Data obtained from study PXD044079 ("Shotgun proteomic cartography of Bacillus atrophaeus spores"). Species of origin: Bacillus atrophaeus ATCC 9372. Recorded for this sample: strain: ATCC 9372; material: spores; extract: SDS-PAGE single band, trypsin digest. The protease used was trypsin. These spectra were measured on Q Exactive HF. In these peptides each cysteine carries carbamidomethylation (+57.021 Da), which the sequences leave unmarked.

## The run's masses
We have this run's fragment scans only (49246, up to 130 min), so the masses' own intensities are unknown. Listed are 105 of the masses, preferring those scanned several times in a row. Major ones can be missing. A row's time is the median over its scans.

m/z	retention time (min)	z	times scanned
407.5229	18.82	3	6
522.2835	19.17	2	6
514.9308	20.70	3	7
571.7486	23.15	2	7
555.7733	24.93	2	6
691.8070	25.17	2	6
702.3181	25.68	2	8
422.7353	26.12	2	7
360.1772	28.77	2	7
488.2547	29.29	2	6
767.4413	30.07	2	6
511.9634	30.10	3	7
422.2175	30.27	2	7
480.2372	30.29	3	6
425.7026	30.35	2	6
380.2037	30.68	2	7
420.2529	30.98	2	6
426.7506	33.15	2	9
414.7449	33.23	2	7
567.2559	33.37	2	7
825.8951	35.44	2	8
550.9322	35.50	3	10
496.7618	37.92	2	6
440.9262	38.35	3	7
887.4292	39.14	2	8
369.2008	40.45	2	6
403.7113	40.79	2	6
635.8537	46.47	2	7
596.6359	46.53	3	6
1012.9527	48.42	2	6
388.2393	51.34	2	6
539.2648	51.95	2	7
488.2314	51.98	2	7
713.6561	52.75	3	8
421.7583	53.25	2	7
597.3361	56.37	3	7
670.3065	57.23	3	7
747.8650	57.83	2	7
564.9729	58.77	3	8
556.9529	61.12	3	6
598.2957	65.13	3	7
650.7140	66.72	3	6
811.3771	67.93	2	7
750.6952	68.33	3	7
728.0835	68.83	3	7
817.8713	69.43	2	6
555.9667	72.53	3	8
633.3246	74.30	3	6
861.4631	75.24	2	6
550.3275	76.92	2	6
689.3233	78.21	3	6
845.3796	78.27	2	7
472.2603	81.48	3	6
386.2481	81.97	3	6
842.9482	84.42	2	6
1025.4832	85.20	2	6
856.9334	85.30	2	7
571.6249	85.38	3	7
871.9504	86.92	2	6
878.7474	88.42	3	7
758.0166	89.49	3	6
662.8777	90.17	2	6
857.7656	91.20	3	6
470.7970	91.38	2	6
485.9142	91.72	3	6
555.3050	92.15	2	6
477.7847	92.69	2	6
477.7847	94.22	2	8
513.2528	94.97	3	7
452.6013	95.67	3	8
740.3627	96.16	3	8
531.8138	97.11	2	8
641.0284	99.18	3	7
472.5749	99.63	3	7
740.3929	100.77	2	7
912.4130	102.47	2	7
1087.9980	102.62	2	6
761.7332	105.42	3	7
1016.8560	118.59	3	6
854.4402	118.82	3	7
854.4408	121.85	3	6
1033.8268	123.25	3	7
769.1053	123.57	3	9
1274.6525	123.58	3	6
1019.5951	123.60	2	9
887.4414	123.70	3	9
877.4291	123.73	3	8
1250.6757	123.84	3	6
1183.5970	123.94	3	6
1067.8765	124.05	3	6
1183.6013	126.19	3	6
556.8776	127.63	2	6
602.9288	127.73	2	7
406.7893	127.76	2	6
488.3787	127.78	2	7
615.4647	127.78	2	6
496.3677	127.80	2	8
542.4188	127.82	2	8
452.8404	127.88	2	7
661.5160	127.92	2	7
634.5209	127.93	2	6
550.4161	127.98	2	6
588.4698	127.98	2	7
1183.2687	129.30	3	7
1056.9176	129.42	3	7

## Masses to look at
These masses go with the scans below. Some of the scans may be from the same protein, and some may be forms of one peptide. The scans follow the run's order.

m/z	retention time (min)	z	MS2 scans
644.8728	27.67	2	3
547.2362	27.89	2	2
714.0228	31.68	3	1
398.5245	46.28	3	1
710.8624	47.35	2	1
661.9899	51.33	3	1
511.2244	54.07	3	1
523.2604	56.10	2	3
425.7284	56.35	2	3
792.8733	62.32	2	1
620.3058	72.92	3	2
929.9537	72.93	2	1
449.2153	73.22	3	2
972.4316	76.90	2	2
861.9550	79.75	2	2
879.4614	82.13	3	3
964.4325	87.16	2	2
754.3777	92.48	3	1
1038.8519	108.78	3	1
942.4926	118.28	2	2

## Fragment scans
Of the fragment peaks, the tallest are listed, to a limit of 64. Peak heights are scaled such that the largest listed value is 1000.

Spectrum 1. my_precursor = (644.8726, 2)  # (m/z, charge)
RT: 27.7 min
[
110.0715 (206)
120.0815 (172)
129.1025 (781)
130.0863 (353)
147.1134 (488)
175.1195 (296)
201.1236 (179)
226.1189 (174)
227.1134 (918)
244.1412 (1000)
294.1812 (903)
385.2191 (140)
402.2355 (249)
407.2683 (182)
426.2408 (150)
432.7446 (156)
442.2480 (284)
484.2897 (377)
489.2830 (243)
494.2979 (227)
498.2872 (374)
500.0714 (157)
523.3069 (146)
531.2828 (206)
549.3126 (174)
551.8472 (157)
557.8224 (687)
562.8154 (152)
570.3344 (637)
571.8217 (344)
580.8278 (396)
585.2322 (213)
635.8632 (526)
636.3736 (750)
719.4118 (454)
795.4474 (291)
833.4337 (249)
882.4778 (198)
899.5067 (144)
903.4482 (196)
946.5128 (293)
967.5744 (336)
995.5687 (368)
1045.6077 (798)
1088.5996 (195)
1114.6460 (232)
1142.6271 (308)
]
Peptide call: SRPTKPQSLFK
Confidence in the match: high
Lower-ranked matches: none found
From: CTP synthase (pyrG, A0ABN3ZDM4)
Ion assignments: b2 at 244.1412, b2-NH3 at 227.1134, y2 at 294.1812, y9 at 1045.6077, y1-H2O at 129.1025, b5 at 570.3344, parent-H2O++ at 635.8632, y1 at 147.1134, y6 at 719.4118, b9++ at 498.2872, b9 at 995.5687, y1-NH3 at 130.0863, b10++ at 571.8217, a9 at 967.5744, b10 at 1142.6271, b7 at 795.4474, b4 at 442.2480, b9-H2O++ at 489.2830, a10 at 1114.6460, y4 at 494.2979, b8 at 882.4778, y3 at 407.2683, int. SL at 201.1236, int. PQ at 226.1189, imm F at 120.0815, b8-H2O++ at 432.7446, b10-H2O++ at 562.8154, y9++ at 523.3069

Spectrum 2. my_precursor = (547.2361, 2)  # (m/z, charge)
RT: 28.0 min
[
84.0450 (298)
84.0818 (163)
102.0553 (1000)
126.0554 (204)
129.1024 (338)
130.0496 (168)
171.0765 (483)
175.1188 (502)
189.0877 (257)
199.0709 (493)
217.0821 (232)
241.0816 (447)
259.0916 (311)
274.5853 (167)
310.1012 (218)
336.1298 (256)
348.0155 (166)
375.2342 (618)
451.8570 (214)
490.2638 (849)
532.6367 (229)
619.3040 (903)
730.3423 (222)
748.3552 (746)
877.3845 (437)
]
Peptide call: ESEEEDSLR
Confidence in the match: high
Lower-ranked matches: none found
From: Multidrug resistance protein (BATR1942_06220, A0ABM5LWE1)
Ion assignments: a1 at 102.0553, y5 at 619.3040, y4 at 490.2638, y6 at 748.3552, y3 at 375.2342, y1 at 175.1188, b2-H2O at 199.0709, int. EE-H2O at 241.0816, y7 at 877.3845, int. EE at 259.0916, imm E-H2O at 84.0450, a2 at 189.0877, b2 at 217.0821, y6-H2O at 730.3423

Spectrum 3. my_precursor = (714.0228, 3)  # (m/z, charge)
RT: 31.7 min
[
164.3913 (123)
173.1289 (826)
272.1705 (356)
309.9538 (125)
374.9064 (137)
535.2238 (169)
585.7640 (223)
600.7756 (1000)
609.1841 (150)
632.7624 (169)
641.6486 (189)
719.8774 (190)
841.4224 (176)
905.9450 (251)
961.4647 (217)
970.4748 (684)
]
Peptide call: TVEENEHVSETVKKEEPR
Confidence in the match: fairly high
Lower-ranked matches: none found
From: Stress response protein (BATR1942_11935, A0ABM5LZG3)
Ion assignments: a2 at 173.1289, y16++ at 970.4748, y2 at 272.1705, y15++ at 905.9450, y16-H2O++ at 961.4647, y12++ at 719.8774, y14++ at 841.4224

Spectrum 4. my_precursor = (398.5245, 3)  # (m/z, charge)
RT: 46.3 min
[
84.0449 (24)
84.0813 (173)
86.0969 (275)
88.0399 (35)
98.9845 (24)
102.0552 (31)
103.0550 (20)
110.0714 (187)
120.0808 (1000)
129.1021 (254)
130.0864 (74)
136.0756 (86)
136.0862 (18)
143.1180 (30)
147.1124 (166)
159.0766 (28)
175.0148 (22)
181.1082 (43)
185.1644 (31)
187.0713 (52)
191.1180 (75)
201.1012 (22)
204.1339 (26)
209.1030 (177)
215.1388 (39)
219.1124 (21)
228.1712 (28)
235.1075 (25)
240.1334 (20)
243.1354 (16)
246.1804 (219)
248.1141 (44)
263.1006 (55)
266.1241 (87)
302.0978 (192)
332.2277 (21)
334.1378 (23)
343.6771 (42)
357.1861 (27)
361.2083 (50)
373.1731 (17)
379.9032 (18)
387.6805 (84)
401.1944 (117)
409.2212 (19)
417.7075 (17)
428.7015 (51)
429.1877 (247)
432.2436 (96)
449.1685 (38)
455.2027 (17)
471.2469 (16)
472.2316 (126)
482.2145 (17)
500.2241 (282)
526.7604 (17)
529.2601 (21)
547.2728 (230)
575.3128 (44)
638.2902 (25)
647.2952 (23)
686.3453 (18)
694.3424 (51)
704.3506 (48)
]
Peptide call: HAGYAFDADVK
Confidence in the match: high
Lower-ranked matches: none found
From: CTP synthase (pyrG, A0ABN3ZDM4)
Ion assignments: imm F at 120.0808, b5 at 500.2241, y1-H2O at 129.1021, b4 at 429.1877, y5 at 547.2728, y2 at 246.1804, int. DAD at 302.0978, imm H at 110.0714, b2 at 209.1030, imm K-NH3 at 84.0813, y1 at 147.1124, a5 at 472.2316, a4 at 401.1944, y4 at 432.2436, b3 at 266.1241, imm Y at 136.0756, int. AF-CO at 191.1180, y1-NH3 at 130.0864, int. FD at 263.1006, int. DA at 187.0713, y6 at 694.3424, y3 at 361.2083, b3-H2O at 248.1141, y3++ at 181.1082, int. FDAD at 449.1685, imm D at 88.0399, int. DA-CO at 159.0766, y2-H2O at 228.1712, int. YA at 235.1075, b6 at 647.2952, int. AFD at 334.1378, int. AF at 219.1124, y5-H2O at 529.2601, b5-H2O at 482.2145

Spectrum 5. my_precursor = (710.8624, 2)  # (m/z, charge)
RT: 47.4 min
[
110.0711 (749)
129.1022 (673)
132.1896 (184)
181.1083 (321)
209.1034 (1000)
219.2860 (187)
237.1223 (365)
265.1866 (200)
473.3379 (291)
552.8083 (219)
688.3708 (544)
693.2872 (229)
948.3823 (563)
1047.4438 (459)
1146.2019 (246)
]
Peptide call: HAGYAFDADVKVK
Confidence in the match: fairly high
Lower-ranked matches: none found
From: CTP synthase (pyrG, A0ABN3ZDM4)
Ion assignments: b2 at 209.1034, imm H at 110.0711, y1-H2O at 129.1022, b9 at 948.3823, b10 at 1047.4438, a2 at 181.1083, y4 at 473.3379

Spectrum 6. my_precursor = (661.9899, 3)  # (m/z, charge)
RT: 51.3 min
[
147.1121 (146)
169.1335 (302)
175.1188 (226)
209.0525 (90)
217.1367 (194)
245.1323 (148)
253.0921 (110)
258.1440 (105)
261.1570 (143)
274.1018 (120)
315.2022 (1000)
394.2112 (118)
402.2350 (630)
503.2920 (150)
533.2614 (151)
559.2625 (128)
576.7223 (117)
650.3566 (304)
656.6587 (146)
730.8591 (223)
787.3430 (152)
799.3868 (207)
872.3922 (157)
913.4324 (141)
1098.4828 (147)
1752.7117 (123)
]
Peptide call: GTDLHDVSEKDHFTLNR
Confidence in the match: high
Lower-ranked matches: none found
From: Cell wall oligopeptide ABC transporter (ATP binding protein) (BATR1942_04185, A0ABN3ZC44)
Ion assignments: y5 at 650.3566, y1 at 175.1188, y12++ at 730.8591, y13++ at 799.3868, y4 at 503.2920, y15++ at 913.4324, b3 at 274.1018, y6++ at 394.2112

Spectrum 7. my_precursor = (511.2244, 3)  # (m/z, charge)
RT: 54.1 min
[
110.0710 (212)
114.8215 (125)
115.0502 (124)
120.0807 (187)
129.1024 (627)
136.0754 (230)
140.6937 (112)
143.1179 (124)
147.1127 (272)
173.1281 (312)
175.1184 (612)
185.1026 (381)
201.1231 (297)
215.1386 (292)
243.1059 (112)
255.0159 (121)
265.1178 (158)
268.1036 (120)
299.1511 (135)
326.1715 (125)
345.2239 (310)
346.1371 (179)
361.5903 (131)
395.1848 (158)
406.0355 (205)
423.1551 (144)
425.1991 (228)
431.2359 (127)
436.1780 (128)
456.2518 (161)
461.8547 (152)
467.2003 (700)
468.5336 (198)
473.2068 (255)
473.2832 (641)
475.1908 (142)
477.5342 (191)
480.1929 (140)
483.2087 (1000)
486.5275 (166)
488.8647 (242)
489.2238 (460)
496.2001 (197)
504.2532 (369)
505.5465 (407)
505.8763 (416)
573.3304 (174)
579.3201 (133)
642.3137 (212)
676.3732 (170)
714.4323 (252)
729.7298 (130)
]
Peptide call: unknown

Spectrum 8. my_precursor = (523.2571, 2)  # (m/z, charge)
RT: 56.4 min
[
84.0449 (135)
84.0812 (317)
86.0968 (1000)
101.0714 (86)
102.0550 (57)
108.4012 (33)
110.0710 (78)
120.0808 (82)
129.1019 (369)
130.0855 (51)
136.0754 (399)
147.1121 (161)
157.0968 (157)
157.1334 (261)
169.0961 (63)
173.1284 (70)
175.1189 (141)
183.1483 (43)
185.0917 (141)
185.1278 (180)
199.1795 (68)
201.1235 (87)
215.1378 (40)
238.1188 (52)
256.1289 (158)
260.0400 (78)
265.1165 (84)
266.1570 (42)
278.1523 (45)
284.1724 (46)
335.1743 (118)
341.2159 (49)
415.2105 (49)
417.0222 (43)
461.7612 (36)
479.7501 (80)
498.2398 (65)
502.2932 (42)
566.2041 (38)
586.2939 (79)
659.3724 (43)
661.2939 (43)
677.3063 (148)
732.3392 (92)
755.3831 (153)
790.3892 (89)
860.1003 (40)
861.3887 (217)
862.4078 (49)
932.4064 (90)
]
Peptide call: LAEAYYGMK
Confidence in the match: high
Lower-ranked matches: none found
From: Aspartate phosphatase response regulator (BATR1942_01015, A0ABM5LTV4)
Ion assignments: imm L/I at 86.0968, imm Y at 136.0754, y1-H2O at 129.1019, imm K-NH3 at 84.0812, a2 at 157.1334, y7 at 861.3887, b2 at 185.1278, y1 at 147.1121, imm E-H2O at 84.0449, y3 at 335.1743, y6 at 732.3392, y8 at 932.4064, y4 at 498.2398, imm E at 102.0550, y1-NH3 at 130.0855, y2 at 278.1523, y5 at 661.2939
Probably co-isolated: SPALFDMHK/2 at m/z 523.26, with b2 at 185.0917, b3 at 256.1289, y2 at 284.1724, y3 at 415.2105, y5 at 677.3063, y6 at 790.3892

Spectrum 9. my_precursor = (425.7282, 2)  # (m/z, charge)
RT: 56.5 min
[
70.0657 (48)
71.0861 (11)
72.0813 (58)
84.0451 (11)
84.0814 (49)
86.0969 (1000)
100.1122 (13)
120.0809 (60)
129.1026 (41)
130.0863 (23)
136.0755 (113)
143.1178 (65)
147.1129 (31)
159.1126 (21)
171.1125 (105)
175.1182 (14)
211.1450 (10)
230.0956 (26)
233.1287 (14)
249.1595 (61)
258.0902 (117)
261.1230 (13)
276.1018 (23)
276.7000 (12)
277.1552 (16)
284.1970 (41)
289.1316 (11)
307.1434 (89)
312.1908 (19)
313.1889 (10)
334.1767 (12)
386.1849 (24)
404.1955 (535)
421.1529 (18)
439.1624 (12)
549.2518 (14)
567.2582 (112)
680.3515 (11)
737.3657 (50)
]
Peptide call: LGLYPCK
Confidence in the match: high
Lower-ranked matches: none found
From: CTP synthase (pyrG, A0ABN3ZDM4)
Ion assignments: imm L/I at 86.0969, y3 at 404.1955, int. PC at 258.0902, imm Y at 136.0755, y4 at 567.2582, b2 at 171.1125, y2 at 307.1434, a2 at 143.1178, int. LY-CO at 249.1595, y6 at 737.3657, imm K-NH3 at 84.0814, imm P at 70.0657, b3 at 284.1970, y1-H2O at 129.1026, y1 at 147.1129, int. PC-CO at 230.0956, y3-H2O at 386.1849, y1-NH3 at 130.0863, int. YPC at 421.1529, int. LY at 277.1552, y4-H2O at 549.2518, int. YP-CO at 233.1287, int. YP at 261.1230, int. GLY at 334.1767, y2-H2O at 289.1316

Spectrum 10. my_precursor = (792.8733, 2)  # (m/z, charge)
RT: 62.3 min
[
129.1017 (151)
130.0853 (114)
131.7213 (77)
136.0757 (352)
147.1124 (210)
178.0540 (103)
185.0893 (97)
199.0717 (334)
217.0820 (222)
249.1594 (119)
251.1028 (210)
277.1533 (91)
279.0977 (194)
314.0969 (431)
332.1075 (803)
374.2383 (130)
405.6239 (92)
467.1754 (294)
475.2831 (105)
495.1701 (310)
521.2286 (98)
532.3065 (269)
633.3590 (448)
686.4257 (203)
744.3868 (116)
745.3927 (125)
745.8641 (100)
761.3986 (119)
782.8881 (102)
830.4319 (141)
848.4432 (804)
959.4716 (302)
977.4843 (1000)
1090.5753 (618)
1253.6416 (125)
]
Peptide call: DTDYLESQTGTQVK
Confidence in the match: high
Lower-ranked matches: none found
From: Stress response protein (BATR1942_11935, A0ABM5LZG3)
Ion assignments: y9 at 977.4843, y8 at 848.4432, b3 at 332.1075, y10 at 1090.5753, y6 at 633.3590, b3-H2O at 314.0969, imm Y at 136.0757, b2-H2O at 199.0717, b4 at 495.1701, y9-H2O at 959.4716, a4 at 467.1754, y5 at 532.3065, b2 at 217.0820, int. DY-CO at 251.1028, y1 at 147.1124, int. DY at 279.0977, y1-H2O at 129.1017, y8-H2O at 830.4319, y3 at 374.2383, y11 at 1253.6416, int. YL-CO at 249.1594, y7-NH3 at 744.3868, y1-NH3 at 130.0853, y4 at 475.2831, int. YL at 277.1533

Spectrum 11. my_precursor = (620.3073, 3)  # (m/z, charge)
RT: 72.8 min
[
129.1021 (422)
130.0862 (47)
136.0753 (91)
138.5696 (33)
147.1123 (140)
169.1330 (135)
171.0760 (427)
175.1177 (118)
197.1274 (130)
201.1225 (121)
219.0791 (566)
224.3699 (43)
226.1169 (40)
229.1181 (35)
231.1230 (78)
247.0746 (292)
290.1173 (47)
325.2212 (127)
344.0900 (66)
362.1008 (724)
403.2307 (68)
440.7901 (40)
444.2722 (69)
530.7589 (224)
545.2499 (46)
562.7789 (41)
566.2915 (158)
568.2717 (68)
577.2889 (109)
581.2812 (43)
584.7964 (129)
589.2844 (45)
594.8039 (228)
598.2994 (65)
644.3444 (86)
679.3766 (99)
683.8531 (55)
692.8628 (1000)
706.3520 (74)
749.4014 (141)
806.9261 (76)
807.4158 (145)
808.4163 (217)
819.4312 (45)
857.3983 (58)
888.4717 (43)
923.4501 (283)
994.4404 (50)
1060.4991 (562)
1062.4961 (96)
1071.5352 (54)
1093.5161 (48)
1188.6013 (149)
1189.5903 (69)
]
Peptide call: DMDIPVKHDEIYVER
Confidence in the match: high
Lower-ranked matches: none found
From: Stress response protein (BATR1942_11935, A0ABM5LZG3)
Ion assignments: y11++ at 692.8628, b3 at 362.1008, a2 at 219.0791, y8 at 1060.4991, b2 at 247.0746, y7 at 923.4501, y9++ at 594.8039, y8++ at 530.7589, y6 at 808.4163, y4 at 566.2915, y9 at 1188.6013, y12++ at 749.4014, int. PV-CO at 169.1330, int. PV at 197.1274, int. PVK at 325.2212, int. DI-CO at 201.1225, y1 at 175.1177, y5 at 679.3766, imm Y at 136.0753, y10++ at 644.3444, y13++ at 806.9261, int. PVKHDE at 706.3520, y3 at 403.2307, b3-H2O at 344.0900, y11-H2O++ at 683.8531, int. DI at 229.1181

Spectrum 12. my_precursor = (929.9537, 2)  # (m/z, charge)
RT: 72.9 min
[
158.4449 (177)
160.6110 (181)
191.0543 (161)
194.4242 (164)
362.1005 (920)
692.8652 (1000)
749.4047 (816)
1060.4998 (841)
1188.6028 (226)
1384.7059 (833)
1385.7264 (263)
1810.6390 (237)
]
The same neutral mass as scan 11, at another charge and at about the same time. Recurring here: scan 11's b3, y8, y9, y11++ and y12++.
Peptide call: DMDIPVKHDEIYVER
Confidence in the match: fairly high
Lower-ranked matches: none found
From: Stress response protein (BATR1942_11935, A0ABM5LZG3)
Ion assignments: y11++ at 692.8652, b3 at 362.1005, y8 at 1060.4998, y11 at 1384.7059, y12++ at 749.4047, y9 at 1188.6028

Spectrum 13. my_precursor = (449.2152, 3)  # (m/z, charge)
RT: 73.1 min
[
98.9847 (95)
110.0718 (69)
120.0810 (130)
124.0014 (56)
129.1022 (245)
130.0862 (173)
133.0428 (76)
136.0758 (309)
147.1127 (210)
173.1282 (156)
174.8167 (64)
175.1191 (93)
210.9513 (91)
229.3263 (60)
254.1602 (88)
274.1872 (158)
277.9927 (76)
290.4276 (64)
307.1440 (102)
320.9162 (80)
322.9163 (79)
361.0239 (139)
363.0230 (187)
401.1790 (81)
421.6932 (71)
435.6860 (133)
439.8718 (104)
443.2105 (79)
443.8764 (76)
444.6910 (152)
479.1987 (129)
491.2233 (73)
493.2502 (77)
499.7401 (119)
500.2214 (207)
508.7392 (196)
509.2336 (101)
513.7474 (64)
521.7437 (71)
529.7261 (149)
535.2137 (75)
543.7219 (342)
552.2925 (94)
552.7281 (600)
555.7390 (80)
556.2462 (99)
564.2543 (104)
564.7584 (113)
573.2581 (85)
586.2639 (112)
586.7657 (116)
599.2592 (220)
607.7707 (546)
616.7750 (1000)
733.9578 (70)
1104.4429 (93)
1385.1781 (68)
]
Peptide call: IKFEMEQNLR and a potassium ion in place of a proton (+37.956 Da), position not fixed by the fragments
Confidence in the match: fairly high
Lower-ranked matches: none found
From: Keratin, type I cytoskeletal 9 (KRT9, P35527, Homo sapiens) (or a close relative), a common contaminant
Ion assignments: y9++ at 616.7750, y8++ at 552.7281, y9-H2O++ at 607.7707, y8-H2O++ at 543.7219, b8++ at 529.7261, imm F at 120.0810, y7++ at 479.1987, b9++ isotope at 586.7657, b9++ at 586.2639, b4 at 556.2462, y1 at 175.1191, y8 at 1104.4429, parent-H2O+++ at 443.2105

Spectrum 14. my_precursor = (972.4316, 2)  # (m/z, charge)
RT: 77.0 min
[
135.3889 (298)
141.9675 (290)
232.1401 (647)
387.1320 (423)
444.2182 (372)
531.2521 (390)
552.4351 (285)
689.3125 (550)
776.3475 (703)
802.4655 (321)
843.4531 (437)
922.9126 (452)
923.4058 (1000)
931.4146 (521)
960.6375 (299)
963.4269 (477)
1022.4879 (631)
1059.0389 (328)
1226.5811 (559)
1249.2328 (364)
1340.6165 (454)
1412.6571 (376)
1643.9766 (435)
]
Peptide call: QQM[+15.9949]EANGFVFSGTSPDGR
Confidence in the match: high
Lower-ranked matches: none found
From: CTP synthase (pyrG, A0ABN3ZDM4)
Ion assignments: y9 at 923.4058, y8 at 776.3475, y2 at 232.1401, y10 at 1022.4879, y12 at 1226.5811, y7 at 689.3125, parent-H2O++ at 963.4269, y13 at 1340.6165, b3-NH3 at 387.1320, y5 at 531.2521, y4 at 444.2182

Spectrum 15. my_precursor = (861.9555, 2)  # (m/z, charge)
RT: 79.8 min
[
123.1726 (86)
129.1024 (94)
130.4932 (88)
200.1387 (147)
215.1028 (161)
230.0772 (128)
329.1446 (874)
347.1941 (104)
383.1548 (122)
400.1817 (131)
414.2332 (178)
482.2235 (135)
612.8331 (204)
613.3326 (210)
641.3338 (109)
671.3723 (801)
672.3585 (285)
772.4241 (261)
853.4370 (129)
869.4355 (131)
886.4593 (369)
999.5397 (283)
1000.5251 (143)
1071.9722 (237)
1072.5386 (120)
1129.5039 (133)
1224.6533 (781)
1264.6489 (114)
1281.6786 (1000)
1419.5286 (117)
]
Peptide call: no peptide assigned

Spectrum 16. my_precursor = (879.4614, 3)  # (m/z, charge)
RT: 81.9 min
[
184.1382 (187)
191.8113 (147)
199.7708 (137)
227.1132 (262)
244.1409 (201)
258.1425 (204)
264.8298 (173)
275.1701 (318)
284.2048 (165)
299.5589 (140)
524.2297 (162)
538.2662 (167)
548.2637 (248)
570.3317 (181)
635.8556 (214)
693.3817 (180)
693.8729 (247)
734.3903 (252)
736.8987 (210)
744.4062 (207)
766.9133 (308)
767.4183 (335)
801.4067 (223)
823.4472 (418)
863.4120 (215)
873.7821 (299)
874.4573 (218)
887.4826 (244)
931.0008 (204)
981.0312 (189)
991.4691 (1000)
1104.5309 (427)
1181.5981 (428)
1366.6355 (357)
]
Peptide call: SRPTKPQSLFKDFIGASVEASDQK
Confidence in the match: fairly high
Lower-ranked matches: none found
From: CTP synthase (pyrG, A0ABN3ZDM4)
Ion assignments: y10 at 991.4691, b22++ at 1181.5981, b14++ at 823.4472, y13 at 1366.6355, b13++ isotope at 767.4183, y2 at 275.1701, b13++ at 766.9133, parent-NH3+++ at 873.7821, b2-NH3 at 227.1132, y5 at 548.2637, b16++ at 887.4826, y8 at 863.4120, b11++ at 635.8556, b17++ at 931.0008, y2-NH3 at 258.1425, b2 at 244.1409, b5 at 570.3317, b12++ at 693.3817, int. FKDF at 538.2662

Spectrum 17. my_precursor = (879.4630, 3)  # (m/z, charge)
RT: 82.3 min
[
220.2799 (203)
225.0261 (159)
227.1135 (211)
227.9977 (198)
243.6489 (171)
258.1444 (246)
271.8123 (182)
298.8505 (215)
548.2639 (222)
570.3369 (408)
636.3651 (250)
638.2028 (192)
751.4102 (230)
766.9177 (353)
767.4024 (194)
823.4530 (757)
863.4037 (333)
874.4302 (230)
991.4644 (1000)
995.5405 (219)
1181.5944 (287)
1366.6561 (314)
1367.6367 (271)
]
The same precursor as scan 16 and at about the same time. Shared peaks include that scan's b5, b13++, b14++, b22++, y5, y8, y10 and y13.
Peptide call: SRPTKPQSLFKDFIGASVEASDQK
Confidence in the match: fairly high
Lower-ranked matches: none found
From: CTP synthase (pyrG, A0ABN3ZDM4)
Ion assignments: y10 at 991.4644, b14++ at 823.4530, b5 at 570.3369, b13++ at 766.9177, y8 at 863.4037, y13 at 1366.6561, b22++ at 1181.5944, y2-NH3 at 258.1444, y5 at 548.2639, b2-NH3 at 227.1135

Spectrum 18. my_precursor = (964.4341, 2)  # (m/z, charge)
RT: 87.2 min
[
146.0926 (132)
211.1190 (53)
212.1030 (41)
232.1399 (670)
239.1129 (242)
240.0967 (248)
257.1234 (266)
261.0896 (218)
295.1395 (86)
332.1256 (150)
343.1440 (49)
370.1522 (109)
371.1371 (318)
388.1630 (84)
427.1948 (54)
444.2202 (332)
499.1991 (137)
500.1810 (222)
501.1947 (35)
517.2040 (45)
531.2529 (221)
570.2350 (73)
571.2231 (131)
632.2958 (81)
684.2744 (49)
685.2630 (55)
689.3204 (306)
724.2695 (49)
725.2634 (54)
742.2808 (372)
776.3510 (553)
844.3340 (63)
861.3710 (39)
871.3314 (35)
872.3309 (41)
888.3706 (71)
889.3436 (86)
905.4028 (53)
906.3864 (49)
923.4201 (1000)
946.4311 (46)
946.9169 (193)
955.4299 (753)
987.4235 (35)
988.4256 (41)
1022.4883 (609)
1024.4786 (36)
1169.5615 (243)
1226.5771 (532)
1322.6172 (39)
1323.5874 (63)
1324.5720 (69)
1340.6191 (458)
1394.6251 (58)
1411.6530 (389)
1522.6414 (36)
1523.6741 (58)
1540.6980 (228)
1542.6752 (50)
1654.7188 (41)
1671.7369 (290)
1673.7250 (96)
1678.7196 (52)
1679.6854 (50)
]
Relative to scan 14, the neutral mass is about 16.00 Da lighter. The peaks in common include scan 14's y4, y5, y7, y8, y9, y10, y12 and y13.
Peptide call: QQMEANGFVFSGTSPDGR
Confidence in the match: high
Lower-ranked matches: none found
From: CTP synthase (pyrG, A0ABN3ZDM4)
Ion assignments: y9 at 923.4201, parent-H2O++ at 955.4299, y2 at 232.1399, y10 at 1022.4883, y8 at 776.3510, y12 at 1226.5771, y13 at 1340.6191, y14 at 1411.6530, b7-NH3 at 742.2808, y4 at 444.2202, b3-NH3 at 371.1371, y7 at 689.3204, y16 at 1671.7369, b2 at 257.1234, b2-NH3 at 240.0967, y11 at 1169.5615, b2-H2O at 239.1129, y15 at 1540.6980, b4-NH3 at 500.1810, y5 at 531.2529, int. ME at 261.0896, int. MEA at 332.1256, b4-H2O at 499.1991, b3-H2O at 370.1522, b8-NH3 at 889.3436, b3 at 388.1630, y6 at 632.2958, b5-H2O at 570.2350, b8-H2O at 888.3706, y13-NH3 at 1323.5874, y15-NH3 at 1523.6741, y14-NH3 at 1394.6251, b6-NH3 at 685.2630, y4-NH3 at 427.1948, y9-H2O at 905.4028, b16-H2O at 1678.7196, b16-NH3 at 1679.6854, b6-H2O at 684.2744, b4 at 517.2040, b9-NH3 at 988.4256, y16-NH3 at 1654.7188, y13-H2O at 1322.6172, b9-H2O at 987.4235

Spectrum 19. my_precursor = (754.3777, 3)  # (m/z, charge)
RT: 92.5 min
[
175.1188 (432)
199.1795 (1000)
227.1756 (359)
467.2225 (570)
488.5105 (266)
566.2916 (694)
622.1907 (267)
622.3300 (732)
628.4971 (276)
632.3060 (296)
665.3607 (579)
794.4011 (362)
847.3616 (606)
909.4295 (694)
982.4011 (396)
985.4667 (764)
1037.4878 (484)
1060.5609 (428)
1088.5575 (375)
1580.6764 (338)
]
Peptide call: LIEGTKAFEAYQDEVVYER selected as M+1
Confidence in the match: high
Lower-ranked matches: none found
From: CTP synthase (pyrG, A0ABN3ZDM4)
Ion assignments: a2 at 199.1795, y4 at 566.2916, y7 at 909.4295, y5 at 665.3607, y3 at 467.2225, y8 at 1037.4878, y1 at 175.1188, b10 at 1060.5609, y6 at 794.4011, b2 at 227.1756

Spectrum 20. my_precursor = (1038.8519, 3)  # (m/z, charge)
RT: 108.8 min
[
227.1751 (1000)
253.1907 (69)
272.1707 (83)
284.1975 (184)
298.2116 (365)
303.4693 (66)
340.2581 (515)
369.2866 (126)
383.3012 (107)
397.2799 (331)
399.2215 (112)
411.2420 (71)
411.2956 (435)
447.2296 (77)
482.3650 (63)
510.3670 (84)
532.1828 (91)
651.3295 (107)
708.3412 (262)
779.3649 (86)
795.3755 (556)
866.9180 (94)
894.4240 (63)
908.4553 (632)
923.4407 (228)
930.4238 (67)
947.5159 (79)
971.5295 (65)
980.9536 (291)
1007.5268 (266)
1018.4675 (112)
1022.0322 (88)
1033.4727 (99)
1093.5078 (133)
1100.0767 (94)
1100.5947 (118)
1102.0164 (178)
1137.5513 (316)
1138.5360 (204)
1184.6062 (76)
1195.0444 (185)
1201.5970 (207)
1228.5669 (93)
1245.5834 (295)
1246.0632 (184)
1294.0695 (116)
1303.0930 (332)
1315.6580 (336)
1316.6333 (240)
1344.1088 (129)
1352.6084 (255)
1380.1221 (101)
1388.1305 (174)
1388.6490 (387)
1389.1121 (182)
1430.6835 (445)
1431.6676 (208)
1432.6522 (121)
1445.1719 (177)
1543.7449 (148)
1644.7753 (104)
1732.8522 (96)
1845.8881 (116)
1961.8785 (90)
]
Peptide call: ILLAVDTDAELDNSTIDNGHVLSGGFSNAR
Confidence in the match: high
Lower-ranked matches: none found
From: Stress response protein (BATR1942_11935, A0ABM5LZG3)
Ion assignments: b2 at 227.1751, y9 at 908.4553, y8 at 795.3755, b3 at 340.2581, y14 at 1430.6835, b4 at 411.2956, int. LLA at 298.2116, y13 at 1315.6580, y25++ at 1303.0930, int. LLAV at 397.2799, y22++ at 1137.5513, y24++ at 1245.5834, y19++ at 980.9536, y10 at 1007.5268, y7 at 708.3412, y26++ at 1352.6084, y18++ at 923.4407, y12 at 1201.5970, y23++ at 1195.0444, int. LAV at 284.1975, y21++ at 1102.0164, y27++ at 1388.1305, y15 at 1543.7449, y21-NH3++ at 1093.5078, y26-NH3++ at 1344.1088, y25-H2O++ at 1294.0695, y18 at 1845.8881, int. LAVD at 399.2215, a4 at 383.3012, y6 at 651.3295, b5 at 510.3670, y4 at 447.2296

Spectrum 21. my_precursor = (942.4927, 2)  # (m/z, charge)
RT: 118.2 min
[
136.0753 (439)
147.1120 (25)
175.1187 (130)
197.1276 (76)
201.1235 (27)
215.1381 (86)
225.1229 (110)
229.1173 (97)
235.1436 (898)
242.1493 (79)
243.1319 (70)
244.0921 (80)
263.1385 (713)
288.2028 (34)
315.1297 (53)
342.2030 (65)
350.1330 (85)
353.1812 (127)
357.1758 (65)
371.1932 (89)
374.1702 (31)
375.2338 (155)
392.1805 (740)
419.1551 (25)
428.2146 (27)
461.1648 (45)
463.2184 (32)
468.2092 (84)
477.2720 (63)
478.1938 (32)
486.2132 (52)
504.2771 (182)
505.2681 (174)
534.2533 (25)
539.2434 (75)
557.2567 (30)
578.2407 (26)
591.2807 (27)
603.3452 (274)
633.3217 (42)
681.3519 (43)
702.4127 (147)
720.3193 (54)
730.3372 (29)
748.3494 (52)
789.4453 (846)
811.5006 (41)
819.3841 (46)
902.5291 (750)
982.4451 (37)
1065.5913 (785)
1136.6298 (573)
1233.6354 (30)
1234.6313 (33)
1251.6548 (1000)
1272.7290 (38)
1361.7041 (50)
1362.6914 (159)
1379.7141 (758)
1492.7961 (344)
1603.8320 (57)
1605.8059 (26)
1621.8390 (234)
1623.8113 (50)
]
Peptide call: YVELQDAYISVVESLR
Confidence in the match: high
Lower-ranked matches: none found
From: CTP synthase (pyrG, A0ABN3ZDM4)
Ion assignments: y11 at 1251.6548, a2 at 235.1436, y7 at 789.4453, y9 at 1065.5913, y12 at 1379.7141, y8 at 902.5291, b3 at 392.1805, b2 at 263.1385, y10 at 1136.6298, imm Y at 136.0753, y13 at 1492.7961, y5 at 603.3452, y14 at 1621.8390, y4 at 504.2771, b4 at 505.2681, b12-H2O at 1362.6914, y3 at 375.2338, y6 at 702.4127, y1 at 175.1187, int. ELQ-H2O at 353.1812, int. EL-H2O at 225.1229, int. VE at 229.1173, int. ELQ at 371.1932, int. EL-CO at 215.1381, int. DAY at 350.1330, int. QD at 244.0921, int. LQ at 242.1493, int. EL at 243.1319, int. LQD at 357.1758, int. VEL at 342.2030, a4 at 477.2720, y14-H2O at 1603.8320, int. QDA at 315.1297, b6 at 748.3494, y12-H2O at 1361.7041, b7 at 819.3841, y12-H2O++ at 681.3519, b5 at 633.3217, b8 at 982.4451, y2 at 288.2028, y11-NH3 at 1234.6313, int. DAYI at 463.2184, int. QDAY at 478.1938, b3-H2O at 374.1702, y11-H2O at 1233.6354, b6-H2O at 730.3372, int. IS at 201.1235, int. LQDA at 428.2146

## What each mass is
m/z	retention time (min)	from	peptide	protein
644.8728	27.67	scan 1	SRPTKPQSLFK	pyrG
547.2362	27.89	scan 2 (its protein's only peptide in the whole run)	ESEEEDSLR	Multidrug resistance protein (A0ABM5LWE1) (rests on one peptide)
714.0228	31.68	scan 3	TVEENEHVSETVKKEEPR	Stress response protein (A0ABM5LZG3)
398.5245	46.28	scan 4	HAGYAFDADVK	pyrG
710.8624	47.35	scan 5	HAGYAFDADVKVK	pyrG
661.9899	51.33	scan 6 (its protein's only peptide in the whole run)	GTDLHDVSEKDHFTLNR	Cell wall oligopeptide ABC transporter (ATP binding protein) (A0ABN3ZC44) (rests on one peptide)
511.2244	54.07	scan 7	unknown	-
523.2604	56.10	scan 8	LAEAYYGMK	Aspartate phosphatase response regulator (A0ABM5LTV4)
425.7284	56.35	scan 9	LGLYPCK	pyrG
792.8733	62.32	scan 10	DTDYLESQTGTQVK	Stress response protein (A0ABM5LZG3)
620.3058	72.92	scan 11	DMDIPVKHDEIYVER	Stress response protein (A0ABM5LZG3)
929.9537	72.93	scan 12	DMDIPVKHDEIYVER	Stress response protein (A0ABM5LZG3)
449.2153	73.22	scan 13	IKFEMEQNLR + a potassium ion in place of a proton (+37.956 Da) (site open)	KRT9 of Homo sapiens (or a close relative), a contaminant
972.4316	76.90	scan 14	QQM[+15.9949]EANGFVFSGTSPDGR	pyrG
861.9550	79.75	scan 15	unknown	-
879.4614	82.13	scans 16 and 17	SRPTKPQSLFKDFIGASVEASDQK	pyrG
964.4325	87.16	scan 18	QQMEANGFVFSGTSPDGR	pyrG
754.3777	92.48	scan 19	LIEGTKAFEAYQDEVVYER selected as M+1	pyrG
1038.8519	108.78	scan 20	ILLAVDTDAELDNSTIDNGHVLSGGFSNAR	Stress response protein (A0ABM5LZG3)
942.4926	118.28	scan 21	YVELQDAYISVVESLR	pyrG

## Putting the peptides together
- Scans 1, 4, 5, 9, 14, 16, 17, 18, 19 and 21: 8 peptides of CTP synthase (pyrG, A0ABN3ZDM4). These scans cover residues 299-327, 433-458, 471-488 and 512-535 of its 535 residues.
- Scans 3, 10, 11, 12 and 20: 4 peptides of Stress response protein (BATR1942_11935, A0ABM5LZG3). These scans cover residues 40-53, 108-137, 184-198 and 244-261 of its 281 residues.